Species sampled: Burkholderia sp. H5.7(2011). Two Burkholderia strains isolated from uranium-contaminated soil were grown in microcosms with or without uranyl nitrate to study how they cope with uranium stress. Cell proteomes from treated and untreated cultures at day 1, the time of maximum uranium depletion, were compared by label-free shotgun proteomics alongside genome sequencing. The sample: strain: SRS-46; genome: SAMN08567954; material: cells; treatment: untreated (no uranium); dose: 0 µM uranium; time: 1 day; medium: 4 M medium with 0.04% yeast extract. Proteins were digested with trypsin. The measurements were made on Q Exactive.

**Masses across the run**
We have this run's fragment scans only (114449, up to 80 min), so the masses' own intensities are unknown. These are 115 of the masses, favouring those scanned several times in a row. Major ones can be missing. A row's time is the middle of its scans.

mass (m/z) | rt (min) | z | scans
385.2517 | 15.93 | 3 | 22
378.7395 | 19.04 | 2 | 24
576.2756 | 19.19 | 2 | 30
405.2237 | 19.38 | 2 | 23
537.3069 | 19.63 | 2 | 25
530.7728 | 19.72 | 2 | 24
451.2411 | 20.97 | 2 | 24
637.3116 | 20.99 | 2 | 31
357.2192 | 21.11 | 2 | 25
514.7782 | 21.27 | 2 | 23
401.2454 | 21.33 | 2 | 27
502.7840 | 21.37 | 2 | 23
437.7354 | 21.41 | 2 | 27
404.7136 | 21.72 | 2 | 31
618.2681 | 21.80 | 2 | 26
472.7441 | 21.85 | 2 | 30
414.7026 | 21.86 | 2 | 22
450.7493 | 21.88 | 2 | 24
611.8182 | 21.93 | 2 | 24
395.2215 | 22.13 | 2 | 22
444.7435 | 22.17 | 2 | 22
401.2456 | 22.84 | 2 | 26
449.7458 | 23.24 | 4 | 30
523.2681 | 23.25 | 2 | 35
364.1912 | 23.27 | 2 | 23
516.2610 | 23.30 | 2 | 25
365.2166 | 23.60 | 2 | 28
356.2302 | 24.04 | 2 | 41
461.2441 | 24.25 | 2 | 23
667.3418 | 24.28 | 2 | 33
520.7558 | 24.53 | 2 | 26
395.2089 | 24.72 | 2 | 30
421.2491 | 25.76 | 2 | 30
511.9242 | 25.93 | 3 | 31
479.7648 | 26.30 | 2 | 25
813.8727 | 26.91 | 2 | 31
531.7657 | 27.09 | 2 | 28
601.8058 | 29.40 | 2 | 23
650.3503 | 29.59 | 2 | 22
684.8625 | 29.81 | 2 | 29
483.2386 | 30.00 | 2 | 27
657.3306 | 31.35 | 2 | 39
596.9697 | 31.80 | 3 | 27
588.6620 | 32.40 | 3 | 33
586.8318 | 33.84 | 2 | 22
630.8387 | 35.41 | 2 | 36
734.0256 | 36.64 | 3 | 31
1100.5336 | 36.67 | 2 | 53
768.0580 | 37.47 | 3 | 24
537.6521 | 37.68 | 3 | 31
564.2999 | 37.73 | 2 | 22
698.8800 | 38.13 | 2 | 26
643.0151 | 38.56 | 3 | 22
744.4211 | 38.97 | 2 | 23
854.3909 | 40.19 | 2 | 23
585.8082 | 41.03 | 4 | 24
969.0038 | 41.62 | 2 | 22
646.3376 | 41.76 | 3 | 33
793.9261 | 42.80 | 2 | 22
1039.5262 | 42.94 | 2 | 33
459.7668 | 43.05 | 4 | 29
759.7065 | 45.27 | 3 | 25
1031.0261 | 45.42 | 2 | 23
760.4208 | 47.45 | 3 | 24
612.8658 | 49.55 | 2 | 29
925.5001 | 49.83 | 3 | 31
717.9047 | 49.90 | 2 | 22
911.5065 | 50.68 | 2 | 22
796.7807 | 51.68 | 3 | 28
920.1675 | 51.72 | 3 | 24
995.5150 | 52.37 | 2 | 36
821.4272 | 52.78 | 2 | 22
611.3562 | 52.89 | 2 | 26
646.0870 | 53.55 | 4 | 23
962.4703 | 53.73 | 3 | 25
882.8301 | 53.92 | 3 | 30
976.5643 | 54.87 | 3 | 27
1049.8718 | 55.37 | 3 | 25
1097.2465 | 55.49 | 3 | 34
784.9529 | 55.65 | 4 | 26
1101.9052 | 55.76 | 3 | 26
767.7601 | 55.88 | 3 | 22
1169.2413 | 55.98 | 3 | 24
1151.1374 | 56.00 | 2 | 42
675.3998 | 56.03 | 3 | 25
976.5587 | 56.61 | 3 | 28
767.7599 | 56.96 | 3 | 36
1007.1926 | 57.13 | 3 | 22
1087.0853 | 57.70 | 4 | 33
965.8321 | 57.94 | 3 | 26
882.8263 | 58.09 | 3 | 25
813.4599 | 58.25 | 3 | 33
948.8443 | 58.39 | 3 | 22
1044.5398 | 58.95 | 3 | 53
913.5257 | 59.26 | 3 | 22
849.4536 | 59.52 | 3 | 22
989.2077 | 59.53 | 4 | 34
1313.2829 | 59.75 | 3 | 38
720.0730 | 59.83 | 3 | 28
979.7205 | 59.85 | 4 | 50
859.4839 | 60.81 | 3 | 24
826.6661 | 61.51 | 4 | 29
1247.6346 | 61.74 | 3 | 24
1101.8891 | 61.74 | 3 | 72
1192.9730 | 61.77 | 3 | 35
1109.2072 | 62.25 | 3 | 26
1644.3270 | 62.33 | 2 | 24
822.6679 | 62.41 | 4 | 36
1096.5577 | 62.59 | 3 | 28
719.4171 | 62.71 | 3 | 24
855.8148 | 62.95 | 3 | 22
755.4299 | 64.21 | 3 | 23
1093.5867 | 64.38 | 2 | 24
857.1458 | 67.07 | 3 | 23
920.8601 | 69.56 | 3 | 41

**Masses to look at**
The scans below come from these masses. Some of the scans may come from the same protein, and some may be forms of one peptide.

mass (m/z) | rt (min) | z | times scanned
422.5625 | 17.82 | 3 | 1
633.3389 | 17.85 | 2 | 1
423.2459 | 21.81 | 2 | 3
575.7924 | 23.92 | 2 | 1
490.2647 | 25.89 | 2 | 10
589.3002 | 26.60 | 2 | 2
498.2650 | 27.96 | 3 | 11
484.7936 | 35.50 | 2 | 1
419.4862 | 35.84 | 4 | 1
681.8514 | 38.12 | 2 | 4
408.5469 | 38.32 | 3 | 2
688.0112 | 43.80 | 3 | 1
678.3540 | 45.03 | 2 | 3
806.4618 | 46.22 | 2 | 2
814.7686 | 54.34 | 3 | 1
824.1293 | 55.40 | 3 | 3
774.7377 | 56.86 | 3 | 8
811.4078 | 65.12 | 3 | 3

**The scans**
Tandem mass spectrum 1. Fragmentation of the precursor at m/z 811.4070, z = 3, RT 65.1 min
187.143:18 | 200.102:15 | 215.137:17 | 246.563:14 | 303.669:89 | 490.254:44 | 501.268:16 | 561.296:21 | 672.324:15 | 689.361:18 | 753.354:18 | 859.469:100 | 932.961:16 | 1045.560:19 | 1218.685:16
Candidate: VGGSTVGYYN[Deamidated]TSSLSVGLQAGAQSK - 60%; or VGGSTVGYYNTSSLSVGLQAGAQSK via the M+1 peak - 30%
The 1 Da shift has two readings: isotope or deamidation.
Source protein: Lipoprotein (VL15_29265, A0A0J5WJR9, Burkholderia cepacia)
Fragment assignments (first sequence): y5 (490.25), y6 (561.30), y7 (689.36), y9 (859.47), y11 (1045.56), b6 (501.27), y7-NH3 (672.32), internal QA (200.10)

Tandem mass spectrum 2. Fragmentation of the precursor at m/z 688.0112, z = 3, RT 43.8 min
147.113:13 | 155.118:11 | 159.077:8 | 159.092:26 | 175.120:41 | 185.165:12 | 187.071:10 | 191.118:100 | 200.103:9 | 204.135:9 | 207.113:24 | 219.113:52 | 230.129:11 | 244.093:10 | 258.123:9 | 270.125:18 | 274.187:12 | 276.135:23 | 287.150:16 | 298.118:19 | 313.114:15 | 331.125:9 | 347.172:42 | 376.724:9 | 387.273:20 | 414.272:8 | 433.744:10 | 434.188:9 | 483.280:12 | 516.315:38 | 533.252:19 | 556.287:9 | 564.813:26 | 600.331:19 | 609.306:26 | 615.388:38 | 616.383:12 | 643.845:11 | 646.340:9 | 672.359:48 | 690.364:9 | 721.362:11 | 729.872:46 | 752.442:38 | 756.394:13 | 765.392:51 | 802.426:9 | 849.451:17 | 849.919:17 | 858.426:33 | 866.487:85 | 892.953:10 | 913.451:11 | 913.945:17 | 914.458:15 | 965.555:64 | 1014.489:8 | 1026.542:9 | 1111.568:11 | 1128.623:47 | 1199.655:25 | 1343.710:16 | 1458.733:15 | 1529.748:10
Candidate: AFQWADGSAYVNHVELVR - 99%
Source protein: Fumarylacetoacetate hydrolase (WS90_11910, A0A103ZQ70, Burkholderia cepacia)
Fragment assignments: y1 (175.12), y2 (274.19), y3 (387.27), y4 (516.32), y5 (615.39), y6 (752.44), y6++ (376.72), y7 (866.49), y7++ (433.74), y8 (965.56), y8++ (483.28), y9 (1128.62), y9++ (564.81), y10 (1199.66), y10++ (600.33), y11++ (643.85), y12 (1343.71), y12++ (672.36), y13 (1458.73), y13++ (729.87), y14++ (765.39), y15++ (858.43), b2 (219.11), b3 (347.17), b4 (533.25), y7-NH3 (849.45), y13-NH3++ (721.36), y15-NH3++ (849.92), y16-H2O++ (913.45), y16-NH3++ (913.95), a2 (191.12), internal SA (159.08), internal AD (187.07), internal WA-CO (230.13), internal ADG (244.09), internal WA (258.12), internal FQ (276.14), internal ADGS (331.13), imm(W) (159.09)

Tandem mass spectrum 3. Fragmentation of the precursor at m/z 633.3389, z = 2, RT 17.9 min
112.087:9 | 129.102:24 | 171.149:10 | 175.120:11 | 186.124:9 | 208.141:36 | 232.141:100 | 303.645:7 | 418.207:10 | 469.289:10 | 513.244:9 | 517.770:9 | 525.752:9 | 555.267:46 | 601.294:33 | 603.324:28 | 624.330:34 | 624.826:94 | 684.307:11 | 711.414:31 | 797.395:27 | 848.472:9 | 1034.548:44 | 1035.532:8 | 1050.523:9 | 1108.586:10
Candidate: VVNRIEHGEGR - 99%
Source protein: NADH-quinone oxidoreductase subunit F (DPR02_31425, A0AAQ0F6S9, Burkholderia cepacia)
Fragment assignments: y1 (175.12), y2 (232.14), y4 (418.21), y5 (555.27), y6 (684.31), y7 (797.40), b4 (469.29), b6 (711.41), b7 (848.47), b9 (1034.55), b9++ (517.77), y9-NH3 (1050.52), y9-NH3++ (525.75), a2 (171.15), p-H2O++ (624.33), p-NH3++ (624.83), imm(R-NH3) (112.09)

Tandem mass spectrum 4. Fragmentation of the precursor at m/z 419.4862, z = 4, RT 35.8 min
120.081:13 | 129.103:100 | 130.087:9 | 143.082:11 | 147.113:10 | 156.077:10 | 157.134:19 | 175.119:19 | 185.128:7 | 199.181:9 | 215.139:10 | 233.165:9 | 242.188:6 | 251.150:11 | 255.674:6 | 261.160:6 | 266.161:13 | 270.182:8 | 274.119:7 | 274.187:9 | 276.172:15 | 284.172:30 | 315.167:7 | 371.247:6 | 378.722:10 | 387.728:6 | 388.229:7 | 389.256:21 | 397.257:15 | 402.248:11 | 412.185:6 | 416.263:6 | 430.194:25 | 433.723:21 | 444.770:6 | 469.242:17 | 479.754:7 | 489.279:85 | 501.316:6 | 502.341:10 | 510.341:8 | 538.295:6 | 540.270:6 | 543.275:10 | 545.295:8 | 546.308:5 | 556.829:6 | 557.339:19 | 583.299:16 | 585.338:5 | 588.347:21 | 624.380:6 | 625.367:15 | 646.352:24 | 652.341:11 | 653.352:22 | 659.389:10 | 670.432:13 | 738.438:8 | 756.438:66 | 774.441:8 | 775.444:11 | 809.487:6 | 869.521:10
Candidate: AADKLTHEAIDLLHK - 99%
Source protein: DUF47 domain-containing protein (CO711_01030, A0A119K289, Burkholderia cepacia)
Fragment assignments: y1 (147.11), y2 (284.17), y3 (397.26), y4 (510.34), y4++ (255.67), y5 (625.37), y7 (809.49), y9++ (538.30), b2 (143.08), b8++ (433.72), b9++ (469.24), b11++ (583.30), y1-H2O (129.10), y1-NH3 (130.09), y2-H2O (266.16)
Likely also present: KGEDIELLKTELQR (4+, m/z 418.74): y1 (175.12), b3 (315.17), y3 (416.26), b4 (430.19), b5 (543.28), y5 (646.35)

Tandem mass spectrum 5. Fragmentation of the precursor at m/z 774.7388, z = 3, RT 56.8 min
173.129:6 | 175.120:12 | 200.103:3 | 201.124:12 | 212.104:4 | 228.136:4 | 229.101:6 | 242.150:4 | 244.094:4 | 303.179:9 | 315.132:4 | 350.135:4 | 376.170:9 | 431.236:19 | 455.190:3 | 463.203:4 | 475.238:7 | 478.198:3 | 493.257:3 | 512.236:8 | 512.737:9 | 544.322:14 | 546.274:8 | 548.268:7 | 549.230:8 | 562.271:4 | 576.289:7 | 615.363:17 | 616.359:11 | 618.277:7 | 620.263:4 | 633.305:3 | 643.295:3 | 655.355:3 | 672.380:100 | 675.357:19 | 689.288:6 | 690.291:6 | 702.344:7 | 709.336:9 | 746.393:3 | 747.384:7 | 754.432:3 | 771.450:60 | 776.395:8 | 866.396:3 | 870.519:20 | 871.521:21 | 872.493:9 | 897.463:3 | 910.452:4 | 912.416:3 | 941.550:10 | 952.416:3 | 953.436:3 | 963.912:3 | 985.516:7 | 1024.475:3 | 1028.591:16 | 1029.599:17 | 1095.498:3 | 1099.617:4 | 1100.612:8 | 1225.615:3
Candidate: unknown

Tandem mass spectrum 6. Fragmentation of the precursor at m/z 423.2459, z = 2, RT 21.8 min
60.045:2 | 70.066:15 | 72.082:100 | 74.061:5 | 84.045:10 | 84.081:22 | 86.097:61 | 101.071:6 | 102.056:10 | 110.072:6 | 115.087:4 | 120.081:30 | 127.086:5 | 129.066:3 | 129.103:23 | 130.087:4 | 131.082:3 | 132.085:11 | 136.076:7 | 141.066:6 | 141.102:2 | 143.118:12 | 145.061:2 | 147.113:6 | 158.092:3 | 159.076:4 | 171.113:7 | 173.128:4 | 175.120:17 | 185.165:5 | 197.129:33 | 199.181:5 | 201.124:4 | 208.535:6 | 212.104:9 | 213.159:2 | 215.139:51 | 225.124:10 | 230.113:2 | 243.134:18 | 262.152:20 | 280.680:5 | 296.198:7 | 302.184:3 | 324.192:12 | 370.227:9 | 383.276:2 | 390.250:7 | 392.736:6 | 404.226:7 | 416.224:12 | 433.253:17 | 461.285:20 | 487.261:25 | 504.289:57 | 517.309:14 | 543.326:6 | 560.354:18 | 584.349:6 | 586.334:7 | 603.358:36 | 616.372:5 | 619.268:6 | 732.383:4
Candidate: ELVAK[Carbamyl]SR - 90%
Source protein: a variant or close relative of Lipoprotein (VL15_29265, A0A0J5WJR9, Burkholderia cepacia)
Fragment assignments: y1 (175.12), y2 (262.15), y3 (433.25), y4 (504.29), y5 (603.36), y5++ (302.18), b2 (243.13), y1-NH3 (158.09), y3-NH3 (416.22), y4-NH3 (487.26), y5-NH3 (586.33), b2-H2O (225.12), b3-H2O (324.19), a1 (102.06), a2 (215.14), internal VA-CO (143.12), internal VA (171.11), internal LV-CO (185.17), internal LV (213.16), imm(S) (60.05), imm(V) (72.08), imm(E-H2O) (84.05), imm(L/I) (86.10)

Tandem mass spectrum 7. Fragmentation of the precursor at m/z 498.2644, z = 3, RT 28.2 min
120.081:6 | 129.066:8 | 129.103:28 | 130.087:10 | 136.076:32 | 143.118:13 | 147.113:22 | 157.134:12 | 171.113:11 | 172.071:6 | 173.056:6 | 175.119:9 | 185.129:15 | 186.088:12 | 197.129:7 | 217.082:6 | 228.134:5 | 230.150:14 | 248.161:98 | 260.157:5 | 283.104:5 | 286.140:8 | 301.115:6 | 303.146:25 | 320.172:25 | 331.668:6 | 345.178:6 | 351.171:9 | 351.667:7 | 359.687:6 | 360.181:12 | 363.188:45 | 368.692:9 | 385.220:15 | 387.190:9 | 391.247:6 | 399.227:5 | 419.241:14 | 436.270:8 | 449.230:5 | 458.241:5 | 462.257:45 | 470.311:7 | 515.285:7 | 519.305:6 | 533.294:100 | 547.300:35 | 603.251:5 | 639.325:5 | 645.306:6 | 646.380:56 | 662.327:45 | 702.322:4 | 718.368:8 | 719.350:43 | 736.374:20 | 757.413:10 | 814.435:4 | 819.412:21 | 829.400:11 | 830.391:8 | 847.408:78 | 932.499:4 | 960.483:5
Candidate: unknown

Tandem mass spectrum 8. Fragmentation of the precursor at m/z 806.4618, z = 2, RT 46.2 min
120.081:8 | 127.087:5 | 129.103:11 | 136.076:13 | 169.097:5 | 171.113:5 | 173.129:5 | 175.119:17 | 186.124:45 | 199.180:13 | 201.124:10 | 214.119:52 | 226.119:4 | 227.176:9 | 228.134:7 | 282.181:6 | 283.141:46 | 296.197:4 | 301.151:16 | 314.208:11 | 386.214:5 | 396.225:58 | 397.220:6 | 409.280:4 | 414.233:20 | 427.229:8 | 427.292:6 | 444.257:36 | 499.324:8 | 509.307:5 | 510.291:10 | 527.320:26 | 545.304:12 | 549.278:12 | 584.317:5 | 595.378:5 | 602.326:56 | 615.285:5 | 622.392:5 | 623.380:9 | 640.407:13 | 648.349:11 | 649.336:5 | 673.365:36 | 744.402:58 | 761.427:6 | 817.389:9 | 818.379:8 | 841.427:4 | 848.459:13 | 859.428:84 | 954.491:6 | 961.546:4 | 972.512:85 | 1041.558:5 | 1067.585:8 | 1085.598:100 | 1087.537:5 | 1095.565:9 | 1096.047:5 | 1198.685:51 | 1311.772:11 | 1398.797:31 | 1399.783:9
Candidate: NVSLILLDAAGTPTAR - 99%
Source protein: Phage tail protein (WJ68_12370, A0A104SDT6, Burkholderia ubonensis)
Fragment assignments: y1 (175.12), y4 (444.26), y5 (545.30), y6 (602.33), y7 (673.37), y8 (744.40), y9 (859.43), y10 (972.51), y11 (1085.60), y12 (1198.69), y13 (1311.77), y14 (1398.80), b2 (214.12), b3 (301.15), b4 (414.23), b5 (527.32), b6 (640.41), y4-NH3 (427.23), y6-H2O (584.32), y11-H2O (1067.59), b3-H2O (283.14), b4-H2O (396.23), b5-H2O (509.31), b5-NH3 (510.29), b6-H2O (622.39), b6-NH3 (623.38), a2 (186.12), a5 (499.32), internal SL-CO (173.13), internal LI-CO (199.18), internal SL (201.12), internal LI (227.18), internal SLI-H2O (296.20), internal SLI (314.21), internal SLIL (427.29)

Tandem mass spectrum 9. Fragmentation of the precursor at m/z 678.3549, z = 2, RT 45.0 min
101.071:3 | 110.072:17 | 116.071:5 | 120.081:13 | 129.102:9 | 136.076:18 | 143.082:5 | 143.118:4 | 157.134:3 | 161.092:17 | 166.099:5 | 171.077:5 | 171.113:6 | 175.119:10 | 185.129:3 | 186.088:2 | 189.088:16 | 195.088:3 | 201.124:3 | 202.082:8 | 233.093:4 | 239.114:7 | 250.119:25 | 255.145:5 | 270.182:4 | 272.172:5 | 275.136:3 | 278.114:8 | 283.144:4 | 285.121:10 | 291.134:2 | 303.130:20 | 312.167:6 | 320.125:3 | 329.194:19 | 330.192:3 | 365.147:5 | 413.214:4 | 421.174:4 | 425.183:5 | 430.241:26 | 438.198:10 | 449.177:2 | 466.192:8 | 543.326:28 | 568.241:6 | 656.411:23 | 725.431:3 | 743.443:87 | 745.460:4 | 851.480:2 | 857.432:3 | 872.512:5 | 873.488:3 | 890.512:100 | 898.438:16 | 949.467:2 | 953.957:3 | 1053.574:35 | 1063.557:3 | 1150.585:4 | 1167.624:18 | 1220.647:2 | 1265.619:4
Candidate: TSNYFSLLTGPR - 99%
Source protein: (Fe-S)-binding protein (C5615_29220, A0A2S8IEF8, Burkholderia cepacia)
Fragment assignments: y1 (175.12), y2 (272.17), y3 (329.19), y4 (430.24), y5 (543.33), y6 (656.41), y7 (743.44), y8 (890.51), y9 (1053.57), y10 (1167.62), b2 (189.09), b3 (303.13), b4 (466.19), y2-NH3 (255.15), y3-NH3 (312.17), y4-NH3 (413.21), y7-H2O (725.43), y8-NH3 (873.49), y10-NH3 (1150.59), b2-H2O (171.08), b3-H2O (285.12), a2 (161.09), a3 (275.14), a4 (438.20), internal SL (201.12), internal SN (202.08), internal NY-CO (250.12), internal NY (278.11), internal SNY (365.15), internal NYF (425.18), imm(F) (120.08), imm(Y) (136.08)

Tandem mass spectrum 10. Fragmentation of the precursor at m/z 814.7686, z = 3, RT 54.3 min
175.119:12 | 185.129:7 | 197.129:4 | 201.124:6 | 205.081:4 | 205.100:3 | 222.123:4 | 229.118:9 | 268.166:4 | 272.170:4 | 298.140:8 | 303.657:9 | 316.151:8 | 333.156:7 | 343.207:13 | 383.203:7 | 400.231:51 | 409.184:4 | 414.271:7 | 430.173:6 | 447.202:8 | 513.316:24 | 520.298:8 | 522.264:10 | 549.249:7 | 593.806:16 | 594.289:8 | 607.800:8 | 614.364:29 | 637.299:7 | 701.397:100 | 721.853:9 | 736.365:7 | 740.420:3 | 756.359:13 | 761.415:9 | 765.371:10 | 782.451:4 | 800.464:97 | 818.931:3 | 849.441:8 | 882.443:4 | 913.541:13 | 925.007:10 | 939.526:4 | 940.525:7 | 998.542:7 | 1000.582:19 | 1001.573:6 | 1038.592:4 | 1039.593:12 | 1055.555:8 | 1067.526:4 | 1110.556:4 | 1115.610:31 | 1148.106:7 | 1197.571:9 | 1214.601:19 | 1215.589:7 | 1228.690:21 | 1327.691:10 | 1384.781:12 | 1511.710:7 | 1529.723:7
Candidate: FGQNFLVDHGVIDSIVSTIGPAR - 99%
Source protein: Ribosomal RNA small subunit methyltransferase A (rsmA, A0A0J5XJB0, Burkholderia cepacia)
Fragment assignments: y1 (175.12), y3 (343.21), y4 (400.23), y5 (513.32), y6 (614.36), y7 (701.40), y8 (800.46), y9 (913.54), y10 (1000.58), y11 (1115.61), y12 (1228.69), y14 (1384.78), y15++ (761.42), y16++ (818.93), y18++ (925.01), y19++ (998.54), y20++ (1055.56), y22++ (1148.11), b2 (205.10), b3 (333.16), b4 (447.20), b11 (1214.60), b11++ (607.80), b12 (1327.69), b13++ (721.85), b14 (1529.72), b14++ (765.37), y4-NH3 (383.20), y8-H2O (782.45), b4-NH3 (430.17), b11-NH3 (1197.57), b14-H2O (1511.71), b14-H2O++ (756.36), internal SI (201.12), internal ID (229.12), internal IGP (268.17), internal IDS-H2O (298.14), internal IDS (316.15), internal VDHG (409.18)

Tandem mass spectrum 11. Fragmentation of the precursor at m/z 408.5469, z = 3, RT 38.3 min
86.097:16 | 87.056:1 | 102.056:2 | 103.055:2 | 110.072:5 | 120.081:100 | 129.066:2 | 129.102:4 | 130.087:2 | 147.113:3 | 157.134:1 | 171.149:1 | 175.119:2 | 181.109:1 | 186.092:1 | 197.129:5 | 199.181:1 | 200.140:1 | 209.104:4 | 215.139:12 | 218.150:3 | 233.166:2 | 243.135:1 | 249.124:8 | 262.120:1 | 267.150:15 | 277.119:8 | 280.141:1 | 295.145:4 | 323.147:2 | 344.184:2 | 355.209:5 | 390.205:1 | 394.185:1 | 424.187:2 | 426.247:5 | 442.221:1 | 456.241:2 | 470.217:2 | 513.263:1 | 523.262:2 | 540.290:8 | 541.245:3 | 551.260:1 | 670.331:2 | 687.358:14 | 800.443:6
Candidate: FFELFNAHAK - 50%; or FFEIFNAHAK - 50%
These differ only by I and L, which have the same mass.
Source protein: DUF47 domain-containing protein (CO711_01030, A0A119K289, Burkholderia cepacia)
Fragment assignments (first sequence): y1 (147.11), y2 (218.15), y3 (355.21), y4 (426.25), y5 (540.29), y6 (687.36), y6++ (344.18), y7 (800.44), b2 (295.15), b3 (424.19), y1-H2O (129.10), y1-NH3 (130.09), y2-H2O (200.14), y5-NH3 (523.26), y6-NH3 (670.33), y8-H2O++ (456.24), a2 (267.15), internal AH-CO (181.11), internal AH (209.10), internal EL-CO (215.14), internal EL (243.14), internal FE-CO (249.12), internal FN (262.12), internal FE (277.12), internal AHA (280.14), internal NAH (323.15), internal FEL (390.21), internal NAHA (394.19), internal FNAH (470.22), imm(L/I) (86.10), imm(N) (87.06), imm(E) (102.06), imm(H) (110.07), imm(F) (120.08)

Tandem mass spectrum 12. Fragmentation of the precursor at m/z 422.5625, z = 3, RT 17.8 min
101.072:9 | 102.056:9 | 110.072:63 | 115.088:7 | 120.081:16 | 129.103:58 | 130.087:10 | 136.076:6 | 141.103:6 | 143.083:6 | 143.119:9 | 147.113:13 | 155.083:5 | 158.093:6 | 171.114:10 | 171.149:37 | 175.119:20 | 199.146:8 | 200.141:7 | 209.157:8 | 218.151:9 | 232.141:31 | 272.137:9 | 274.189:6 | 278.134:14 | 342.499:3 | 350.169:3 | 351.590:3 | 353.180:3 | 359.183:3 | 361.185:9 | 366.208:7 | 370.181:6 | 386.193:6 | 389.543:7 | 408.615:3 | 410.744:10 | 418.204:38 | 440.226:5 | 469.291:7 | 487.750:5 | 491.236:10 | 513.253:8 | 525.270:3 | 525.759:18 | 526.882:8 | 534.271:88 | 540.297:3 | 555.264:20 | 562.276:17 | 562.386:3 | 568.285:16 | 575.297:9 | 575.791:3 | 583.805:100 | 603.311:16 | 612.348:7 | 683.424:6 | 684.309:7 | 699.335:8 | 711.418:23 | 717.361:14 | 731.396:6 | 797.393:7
The same neutral mass as scan 3, at another charge and at about the same time. Shared peaks include scan 3's b4, b6, y1, y2, y4, y5, y6 and y7.
Candidate: VVNRIEHGEGR - 99%
Source protein: NADH-quinone oxidoreductase subunit F (DPR02_31425, A0AAQ0F6S9, Burkholderia cepacia)
Fragment assignments: y1 (175.12), y2 (232.14), y3 (361.19), y4 (418.20), y5 (555.26), y5++ (278.13), y6 (684.31), y7 (797.39), y9++ (534.27), y10++ (583.81), y10+++ (389.54), b2 (199.15), b4 (469.29), b6 (711.42), y1-NH3 (158.09), y9-H2O++ (525.27), y9-NH3++ (525.76), y10-NH3++ (575.30), a2 (171.15), a6 (683.42), imm(E) (102.06), imm(H) (110.07)

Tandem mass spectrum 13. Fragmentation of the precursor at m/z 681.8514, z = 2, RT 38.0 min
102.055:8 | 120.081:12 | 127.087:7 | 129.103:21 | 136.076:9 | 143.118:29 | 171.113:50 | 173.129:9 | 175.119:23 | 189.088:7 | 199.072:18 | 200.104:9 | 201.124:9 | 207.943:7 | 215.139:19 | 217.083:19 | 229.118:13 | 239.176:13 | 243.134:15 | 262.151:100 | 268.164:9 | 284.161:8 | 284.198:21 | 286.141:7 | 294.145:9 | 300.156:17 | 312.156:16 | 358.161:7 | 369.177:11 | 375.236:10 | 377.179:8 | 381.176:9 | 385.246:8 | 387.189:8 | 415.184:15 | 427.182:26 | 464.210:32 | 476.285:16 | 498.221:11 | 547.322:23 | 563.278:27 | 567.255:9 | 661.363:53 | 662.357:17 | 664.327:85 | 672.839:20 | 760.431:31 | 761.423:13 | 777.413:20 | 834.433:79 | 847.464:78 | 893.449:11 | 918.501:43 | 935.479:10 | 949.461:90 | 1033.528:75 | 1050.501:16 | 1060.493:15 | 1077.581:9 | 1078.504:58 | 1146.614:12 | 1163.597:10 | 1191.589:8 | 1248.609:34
Candidate: ESIDASVNATLSR - 85%
Source protein: Ysc84 actin-binding domain-containing protein (WK57_25485, A0AA40R3D1, Burkholderia ubonensis)
Fragment assignments: y1 (175.12), y2 (262.15), y3 (375.24), y4 (476.29), y5 (547.32), y6 (661.36), y7 (760.43), y8 (847.46), y9 (918.50), y10 (1033.53), y11 (1146.61), b2 (217.08), b2-H2O (199.07), b3-H2O (312.16), b4-H2O (427.18), b5-H2O (498.22), a1 (102.06), a2 (189.09), p-H2O++ (672.84), internal IDA (300.16), internal SIDA (387.19)

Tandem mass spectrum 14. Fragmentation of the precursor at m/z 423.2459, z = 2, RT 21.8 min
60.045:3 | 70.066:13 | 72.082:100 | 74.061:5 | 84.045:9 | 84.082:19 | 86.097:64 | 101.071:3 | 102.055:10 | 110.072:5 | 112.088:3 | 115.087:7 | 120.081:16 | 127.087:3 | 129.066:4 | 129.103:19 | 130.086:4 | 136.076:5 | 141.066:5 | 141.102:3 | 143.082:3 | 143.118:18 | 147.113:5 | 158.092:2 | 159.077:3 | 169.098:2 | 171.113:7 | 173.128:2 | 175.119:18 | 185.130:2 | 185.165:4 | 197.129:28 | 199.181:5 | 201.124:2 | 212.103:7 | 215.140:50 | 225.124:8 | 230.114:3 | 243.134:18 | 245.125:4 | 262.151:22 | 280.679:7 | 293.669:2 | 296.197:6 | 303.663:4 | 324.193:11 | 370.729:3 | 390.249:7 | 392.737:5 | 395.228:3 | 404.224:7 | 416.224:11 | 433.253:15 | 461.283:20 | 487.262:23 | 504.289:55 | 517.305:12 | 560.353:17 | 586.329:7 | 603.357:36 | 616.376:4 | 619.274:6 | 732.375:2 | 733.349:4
Same precursor as scan 6 and at about the same time. The peaks in common include that scan's b2, y1, y2, y3, y4 and y5.
Candidate: ELVAK[Carbamyl]SR - 90%
Source protein: a variant or close relative of Lipoprotein (VL15_29265, A0A0J5WJR9, Burkholderia cepacia)
Fragment assignments: y1 (175.12), y2 (262.15), y3 (433.25), y4 (504.29), y5 (603.36), b2 (243.13), y1-NH3 (158.09), y2-NH3 (245.13), y3-NH3 (416.22), y4-NH3 (487.26), y5-NH3 (586.33), y5-NH3++ (293.67), b2-H2O (225.12), b3-H2O (324.19), b4-H2O (395.23), a1 (102.06), a2 (215.14), internal VA-CO (143.12), internal VA (171.11), imm(S) (60.05), imm(V) (72.08), imm(E-H2O) (84.05), imm(L/I) (86.10), imm(R-NH3) (112.09)

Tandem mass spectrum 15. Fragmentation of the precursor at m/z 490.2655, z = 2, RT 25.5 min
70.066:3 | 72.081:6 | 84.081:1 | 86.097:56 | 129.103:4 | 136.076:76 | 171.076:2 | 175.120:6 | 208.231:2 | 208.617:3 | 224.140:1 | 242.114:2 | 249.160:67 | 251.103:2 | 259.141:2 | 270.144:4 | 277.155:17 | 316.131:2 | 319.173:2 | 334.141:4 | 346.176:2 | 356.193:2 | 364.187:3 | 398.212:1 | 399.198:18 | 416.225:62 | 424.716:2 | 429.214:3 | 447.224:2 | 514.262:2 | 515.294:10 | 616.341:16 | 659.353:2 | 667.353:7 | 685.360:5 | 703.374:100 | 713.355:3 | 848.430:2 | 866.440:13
Candidate: LYSTVPGSR - 99%
Source protein: Lipoprotein (VL15_29265, A0A0J5WJR9, Burkholderia cepacia)
Fragment assignments: y1 (175.12), y3 (319.17), y4 (416.23), y4++ (208.62), y5 (515.29), y6 (616.34), y7 (703.37), y8 (866.44), b2 (277.16), b3 (364.19), y4-H2O (398.21), y4-NH3 (399.20), y7-H2O (685.36), y8-H2O (848.43), y8-H2O++ (424.72), b2-H2O (259.14), b3-H2O (346.18), b4-H2O (447.22), a2 (249.16), internal PGS (242.11), internal YS (251.10), imm(P) (70.07), imm(V) (72.08), imm(L/I) (86.10), imm(Y) (136.08)

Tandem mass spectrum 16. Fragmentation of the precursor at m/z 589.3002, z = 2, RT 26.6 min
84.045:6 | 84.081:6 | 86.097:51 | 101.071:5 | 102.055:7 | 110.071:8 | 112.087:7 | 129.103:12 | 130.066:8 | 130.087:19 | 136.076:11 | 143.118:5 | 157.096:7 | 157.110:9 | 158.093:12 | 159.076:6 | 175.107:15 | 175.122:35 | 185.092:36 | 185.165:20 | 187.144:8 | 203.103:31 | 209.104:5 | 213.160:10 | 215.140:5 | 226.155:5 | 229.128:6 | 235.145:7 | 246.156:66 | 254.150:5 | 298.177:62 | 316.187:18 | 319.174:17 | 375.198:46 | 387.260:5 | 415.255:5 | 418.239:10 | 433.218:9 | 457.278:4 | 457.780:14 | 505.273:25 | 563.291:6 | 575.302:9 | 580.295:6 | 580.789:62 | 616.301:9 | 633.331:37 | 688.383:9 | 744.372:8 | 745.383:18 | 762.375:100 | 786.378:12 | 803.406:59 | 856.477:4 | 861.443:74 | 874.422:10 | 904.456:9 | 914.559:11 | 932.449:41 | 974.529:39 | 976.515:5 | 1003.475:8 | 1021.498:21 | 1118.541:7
Candidate: RFEAALDEAR - 99%
Source protein: NADH-quinone oxidoreductase subunit F (DPR02_31425, A0AAQ0F6S9, Burkholderia cepacia)
Fragment assignments: y1 (175.12), y2 (246.16), y3 (375.20), y7 (745.38), y8 (874.42), y9 (1021.50), b3 (433.22), b5 (575.30), b6 (688.38), b7 (803.41), b8 (932.45), b9 (1003.48), y1-H2O (157.11), y1-NH3 (158.09), y2-NH3 (229.13), b7-NH3 (786.38), a8 (904.46), p-H2O++ (580.30), p-NH3++ (580.79), imm(E-H2O) (84.05), imm(L/I) (86.10), imm(E) (102.06), imm(R-NH3) (112.09)

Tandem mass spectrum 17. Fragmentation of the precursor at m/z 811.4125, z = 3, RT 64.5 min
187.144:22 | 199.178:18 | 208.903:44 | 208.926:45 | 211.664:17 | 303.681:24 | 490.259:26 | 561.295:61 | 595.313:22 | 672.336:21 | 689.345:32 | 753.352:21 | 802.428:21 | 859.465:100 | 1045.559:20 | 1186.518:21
Candidate: VGGSTVGYYNTSSLSVGLQAGAQSK via the M+1 peak - 85%
Source protein: Lipoprotein (VL15_29265, A0A0J5WJR9, Burkholderia cepacia)
Fragment assignments: y5 (490.26), y6 (561.30), y7 (689.35), y8 (802.43), y9 (859.47), y11 (1045.56), b12 (1186.52), y7-NH3 (672.34)

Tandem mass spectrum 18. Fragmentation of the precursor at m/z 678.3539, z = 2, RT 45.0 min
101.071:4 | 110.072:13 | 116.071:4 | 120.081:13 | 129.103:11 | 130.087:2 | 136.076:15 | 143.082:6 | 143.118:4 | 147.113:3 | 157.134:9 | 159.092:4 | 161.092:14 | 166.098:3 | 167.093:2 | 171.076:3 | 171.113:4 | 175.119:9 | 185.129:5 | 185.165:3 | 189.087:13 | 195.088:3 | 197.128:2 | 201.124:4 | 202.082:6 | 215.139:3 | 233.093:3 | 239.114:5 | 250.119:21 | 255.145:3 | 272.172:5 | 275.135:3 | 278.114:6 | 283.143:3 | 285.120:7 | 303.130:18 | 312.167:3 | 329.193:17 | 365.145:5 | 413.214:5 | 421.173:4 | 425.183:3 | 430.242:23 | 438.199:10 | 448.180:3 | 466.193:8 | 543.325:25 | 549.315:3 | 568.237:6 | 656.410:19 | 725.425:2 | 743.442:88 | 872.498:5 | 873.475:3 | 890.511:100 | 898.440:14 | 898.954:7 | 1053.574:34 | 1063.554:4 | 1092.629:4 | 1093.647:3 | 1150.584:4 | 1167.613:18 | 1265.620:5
Same precursor as scan 9 and at about the same time. Shared peaks include scan 9's y3, y4, y5, y6, y7, y8, y9 and y10.
Candidate: TSNYFSLLTGPR - 99%
Source protein: (Fe-S)-binding protein (C5615_29220, A0A2S8IEF8, Burkholderia cepacia)
Fragment assignments: y1 (175.12), y2 (272.17), y3 (329.19), y4 (430.24), y5 (543.33), y6 (656.41), y7 (743.44), y8 (890.51), y9 (1053.57), y10 (1167.61), b2 (189.09), b3 (303.13), b4 (466.19), y2-NH3 (255.15), y3-NH3 (312.17), y4-NH3 (413.21), y7-H2O (725.43), y8-H2O (872.50), y10-NH3 (1150.58), b2-H2O (171.08), b3-H2O (285.12), b4-H2O (448.18), a2 (161.09), a3 (275.14), a4 (438.20), internal LT-H2O (197.13), internal SL (201.12), internal SN (202.08), internal LT (215.14), internal NY-CO (250.12), internal NY (278.11), internal SNY (365.15), internal NYF (425.18), imm(F) (120.08), imm(Y) (136.08)

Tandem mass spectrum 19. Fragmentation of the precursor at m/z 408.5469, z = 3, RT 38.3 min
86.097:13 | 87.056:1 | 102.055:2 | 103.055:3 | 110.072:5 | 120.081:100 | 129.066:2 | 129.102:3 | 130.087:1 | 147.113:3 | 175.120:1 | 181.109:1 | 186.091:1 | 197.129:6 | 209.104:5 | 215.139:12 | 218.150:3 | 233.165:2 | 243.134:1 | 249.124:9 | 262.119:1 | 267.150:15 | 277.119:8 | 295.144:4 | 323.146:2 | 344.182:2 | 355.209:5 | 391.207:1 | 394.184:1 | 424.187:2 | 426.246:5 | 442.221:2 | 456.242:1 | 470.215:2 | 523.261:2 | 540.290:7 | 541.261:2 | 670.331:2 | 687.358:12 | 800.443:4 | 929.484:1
Candidate: FFELFNAHAK - 50%; or FFEIFNAHAK - 50%
These differ only by I and L, which have the same mass.
Source protein: DUF47 domain-containing protein (CO711_01030, A0A119K289, Burkholderia cepacia)
Fragment assignments (first sequence): y1 (147.11), y2 (218.15), y3 (355.21), y4 (426.25), y5 (540.29), y6 (687.36), y6++ (344.18), y7 (800.44), y8 (929.48), b2 (295.14), b3 (424.19), y1-H2O (129.10), y1-NH3 (130.09), y5-NH3 (523.26), y6-NH3 (670.33), y8-H2O++ (456.24), a2 (267.15), internal AH-CO (181.11), internal AH (209.10), internal EL-CO (215.14), internal EL (243.13), internal FE-CO (249.12), internal FN (262.12), internal FE (277.12), internal NAH (323.15), internal NAHA (394.18), internal FNAH (470.22), imm(L/I) (86.10), imm(N) (87.06), imm(E) (102.06), imm(H) (110.07), imm(F) (120.08)

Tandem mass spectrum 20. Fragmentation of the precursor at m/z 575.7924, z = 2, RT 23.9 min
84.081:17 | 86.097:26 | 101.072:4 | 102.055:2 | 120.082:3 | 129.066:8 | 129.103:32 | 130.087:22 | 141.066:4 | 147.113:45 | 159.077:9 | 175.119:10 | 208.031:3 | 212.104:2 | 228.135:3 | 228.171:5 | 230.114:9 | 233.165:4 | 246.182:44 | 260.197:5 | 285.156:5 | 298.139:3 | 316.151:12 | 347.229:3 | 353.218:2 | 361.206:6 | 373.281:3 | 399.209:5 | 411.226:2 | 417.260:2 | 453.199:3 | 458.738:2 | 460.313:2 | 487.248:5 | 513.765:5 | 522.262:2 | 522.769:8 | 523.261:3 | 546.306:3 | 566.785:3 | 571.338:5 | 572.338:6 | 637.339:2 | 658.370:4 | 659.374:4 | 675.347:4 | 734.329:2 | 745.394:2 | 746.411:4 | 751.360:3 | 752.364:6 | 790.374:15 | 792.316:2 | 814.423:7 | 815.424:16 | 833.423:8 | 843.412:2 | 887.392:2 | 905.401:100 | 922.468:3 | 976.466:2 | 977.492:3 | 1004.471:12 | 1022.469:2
Candidate: LFREEDDVK - 99%
Source protein: DUF47 domain-containing protein (CO711_01030, A0A119K289, Burkholderia cepacia)
Fragment assignments: y1 (147.11), y2 (246.18), y3 (361.21), y6 (734.33), b3 (417.26), b4 (546.31), b5 (675.35), b6 (790.37), b7 (905.40), b8 (1004.47), y1-H2O (129.10), y1-NH3 (130.09), y2-H2O (228.17), b7-H2O (887.39), a2 (233.17), p-H2O++ (566.79), imm(K-NH3) (84.08), imm(L/I) (86.10), imm(E) (102.06), imm(F) (120.08)

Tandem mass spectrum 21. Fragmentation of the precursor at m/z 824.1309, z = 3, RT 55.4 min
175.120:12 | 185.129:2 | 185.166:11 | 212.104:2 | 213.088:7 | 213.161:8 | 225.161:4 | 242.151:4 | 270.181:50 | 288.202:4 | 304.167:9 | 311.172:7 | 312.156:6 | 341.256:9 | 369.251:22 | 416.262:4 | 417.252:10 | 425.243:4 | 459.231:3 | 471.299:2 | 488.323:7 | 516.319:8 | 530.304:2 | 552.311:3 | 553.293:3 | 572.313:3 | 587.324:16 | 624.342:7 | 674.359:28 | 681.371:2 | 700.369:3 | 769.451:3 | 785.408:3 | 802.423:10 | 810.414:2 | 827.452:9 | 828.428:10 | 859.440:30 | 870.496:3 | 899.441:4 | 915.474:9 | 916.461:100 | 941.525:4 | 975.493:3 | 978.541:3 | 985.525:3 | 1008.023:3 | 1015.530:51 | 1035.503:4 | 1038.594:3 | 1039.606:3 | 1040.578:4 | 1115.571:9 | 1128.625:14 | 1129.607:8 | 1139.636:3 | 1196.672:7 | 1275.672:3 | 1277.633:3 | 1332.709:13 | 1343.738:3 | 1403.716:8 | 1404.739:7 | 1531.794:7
Candidate: GVLVFPNVLQAGFIVGGQSGNGALR - 99%
Source protein: Lipoprotein (VL15_29265, A0A0J5WJR9, Burkholderia cepacia)
Fragment assignments: y1 (175.12), y2 (288.20), y4 (416.26), y5 (530.30), y6 (587.32), y7 (674.36), y8 (802.42), y9 (859.44), y10 (916.46), y11 (1015.53), y12 (1128.63), y13 (1275.67), y14 (1332.71), y16 (1531.79), b3 (270.18), b4 (369.25), b5 (516.32), y10-NH3 (899.44), a4 (341.26), a5 (488.32), internal AL (185.13), internal VL-CO (185.17), internal PN (212.10), internal VL (213.16), internal LQ (242.15), internal PNV (311.17), internal GFIV (417.25)

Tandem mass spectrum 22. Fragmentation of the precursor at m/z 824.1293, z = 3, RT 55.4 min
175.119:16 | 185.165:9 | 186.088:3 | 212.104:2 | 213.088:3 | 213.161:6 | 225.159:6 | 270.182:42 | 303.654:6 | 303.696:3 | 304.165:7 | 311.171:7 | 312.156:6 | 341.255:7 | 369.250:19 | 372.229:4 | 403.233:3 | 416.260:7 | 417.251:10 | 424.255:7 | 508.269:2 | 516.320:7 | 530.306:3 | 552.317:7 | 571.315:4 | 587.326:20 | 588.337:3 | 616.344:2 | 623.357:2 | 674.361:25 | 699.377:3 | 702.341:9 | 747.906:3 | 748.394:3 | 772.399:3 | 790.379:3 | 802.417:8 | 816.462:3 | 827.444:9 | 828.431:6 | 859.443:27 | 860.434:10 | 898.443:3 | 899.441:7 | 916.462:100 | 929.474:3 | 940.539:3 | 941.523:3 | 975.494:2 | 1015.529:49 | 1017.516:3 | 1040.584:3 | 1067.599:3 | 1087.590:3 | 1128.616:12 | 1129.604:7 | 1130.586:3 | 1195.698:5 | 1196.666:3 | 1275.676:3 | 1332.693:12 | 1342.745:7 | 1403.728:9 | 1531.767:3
The same precursor as scan 21 and at about the same time. The peaks in common include that scan's y7, y8, y9, y10, y11, y12, y13 and y14.
Candidate: GVLVFPNVLQAGFIVGGQSGNGALR - 99%
Source protein: Lipoprotein (VL15_29265, A0A0J5WJR9, Burkholderia cepacia)
Fragment assignments: y1 (175.12), y4 (416.26), y5 (530.31), y6 (587.33), y7 (674.36), y8 (802.42), y9 (859.44), y10 (916.46), y11 (1015.53), y11++ (508.27), y12 (1128.62), y13 (1275.68), y14 (1332.69), y15 (1403.73), b3 (270.18), b4 (369.25), b5 (516.32), b12 (1195.70), b13 (1342.75), y10-H2O (898.44), y10-NH3 (899.44), a4 (341.26), internal VL-CO (185.17), internal GQ (186.09), internal PN (212.10), internal VL (213.16), internal PNV (311.17), internal GFIV (417.25), internal PNVL (424.26), internal PNVLQ (552.32)

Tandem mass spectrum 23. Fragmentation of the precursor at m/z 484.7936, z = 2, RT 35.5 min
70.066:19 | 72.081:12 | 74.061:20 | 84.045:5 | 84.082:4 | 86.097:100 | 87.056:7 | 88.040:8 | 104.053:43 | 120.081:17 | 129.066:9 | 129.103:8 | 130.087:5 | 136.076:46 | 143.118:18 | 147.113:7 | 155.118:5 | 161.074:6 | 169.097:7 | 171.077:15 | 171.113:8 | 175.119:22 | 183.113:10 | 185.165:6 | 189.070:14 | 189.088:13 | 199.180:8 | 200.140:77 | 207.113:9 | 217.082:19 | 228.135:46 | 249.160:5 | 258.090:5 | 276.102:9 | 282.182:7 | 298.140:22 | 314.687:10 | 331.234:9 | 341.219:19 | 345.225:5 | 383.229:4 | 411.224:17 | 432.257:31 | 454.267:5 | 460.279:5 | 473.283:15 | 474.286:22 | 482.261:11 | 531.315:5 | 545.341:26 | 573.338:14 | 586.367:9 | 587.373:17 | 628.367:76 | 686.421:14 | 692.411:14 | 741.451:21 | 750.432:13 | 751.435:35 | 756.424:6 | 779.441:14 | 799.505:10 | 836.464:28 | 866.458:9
Candidate: NLIPAELAK - 99%
Source protein: Fumarylacetoacetate hydrolase (WS90_11910, A0A103ZQ70, Burkholderia cepacia)
Fragment assignments: y1 (147.11), y3 (331.23), y4 (460.28), y5 (531.32), y6 (628.37), y6++ (314.69), y7 (741.45), b2 (228.14), b3 (341.22), b7 (751.44), y1-H2O (129.10), y1-NH3 (130.09), a1 (87.06), a2 (200.14), internal IPA (282.18), internal PAE (298.14), internal IPAE (411.22), internal PAELA (482.26), imm(P) (70.07), imm(E-H2O) (84.05), imm(K-NH3) (84.08), imm(L/I) (86.10)
Likely also present: MGSFLSVAR (2+, m/z 484.26): y1 (175.12), b2 (189.07), b3 (276.10), y3 (345.23), y4 (432.26), y5 (545.34), y6 (692.41), y7 (779.44), y8 (836.46)

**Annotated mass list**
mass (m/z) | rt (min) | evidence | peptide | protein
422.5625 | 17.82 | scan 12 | VVNRIEHGEGR | NADH-quinone oxidoreductase subunit F (A0AAQ0F6S9)
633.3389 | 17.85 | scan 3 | VVNRIEHGEGR | NADH-quinone oxidoreductase subunit F (A0AAQ0F6S9)
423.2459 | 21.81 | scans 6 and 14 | ELVAK[Carbamyl]SR | a variant or close relative of Lipoprotein (A0A0J5WJR9)
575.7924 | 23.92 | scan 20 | LFREEDDVK | DUF47 domain-containing protein (A0A119K289)
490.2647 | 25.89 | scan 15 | LYSTVPGSR | Lipoprotein (A0A0J5WJR9)
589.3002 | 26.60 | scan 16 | RFEAALDEAR | NADH-quinone oxidoreductase subunit F (A0AAQ0F6S9)
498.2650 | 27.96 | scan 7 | not assigned | -
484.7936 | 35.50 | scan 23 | NLIPAELAK | Fumarylacetoacetate hydrolase (A0A103ZQ70)
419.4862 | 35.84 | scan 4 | AADKLTHEAIDLLHK | DUF47 domain-containing protein (A0A119K289)
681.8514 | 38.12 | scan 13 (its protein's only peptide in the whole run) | ESIDASVNATLSR | Ysc84 actin-binding domain-containing protein (A0AA40R3D1) (rests on one peptide)
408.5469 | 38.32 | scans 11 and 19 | FFELFNAHAK (I or L uncertain) | DUF47 domain-containing protein (A0A119K289)
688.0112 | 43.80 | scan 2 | AFQWADGSAYVNHVELVR | Fumarylacetoacetate hydrolase (A0A103ZQ70)
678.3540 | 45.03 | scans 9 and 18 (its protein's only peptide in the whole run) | TSNYFSLLTGPR | (Fe-S)-binding protein (A0A2S8IEF8) (rests on one peptide)
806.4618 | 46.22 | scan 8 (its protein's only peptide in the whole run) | NVSLILLDAAGTPTAR | Phage tail protein (A0A104SDT6) (rests on one peptide)
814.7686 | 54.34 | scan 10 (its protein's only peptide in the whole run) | FGQNFLVDHGVIDSIVSTIGPAR | rsmA (rests on one peptide)
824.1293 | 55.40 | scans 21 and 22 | GVLVFPNVLQAGFIVGGQSGNGALR | Lipoprotein (A0A0J5WJR9)
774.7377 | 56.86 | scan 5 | not assigned | -
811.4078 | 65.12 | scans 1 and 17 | VGGSTVGYYNTSSLSVGLQAGAQSK via the M+1 peak | Lipoprotein (A0A0J5WJR9)

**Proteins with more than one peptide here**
- Scans 1, 6, 14, 15, 17, 21 and 22: 4 peptides of Lipoprotein (VL15_29265, A0A0J5WJR9, Burkholderia cepacia) or of its close relatives.
- Scans 2 and 23: 2 peptides of Fumarylacetoacetate hydrolase (WS90_11910, A0A103ZQ70, Burkholderia cepacia). These scans cover residues 79-96 and 176-184 of its 330 residues.
- Scans 3, 12 and 16: 2 peptides of NADH-quinone oxidoreductase subunit F (DPR02_31425, A0AAQ0F6S9, Burkholderia cepacia). These scans cover residues 140-149 and 365-375 of its 436 residues.
- Scans 4, 11, 19 and 20: 3 peptides of DUF47 domain-containing protein (CO711_01030, A0A119K289, Burkholderia cepacia). These scans cover residues 12-21, 53-67 and 166-174 of its 208 residues.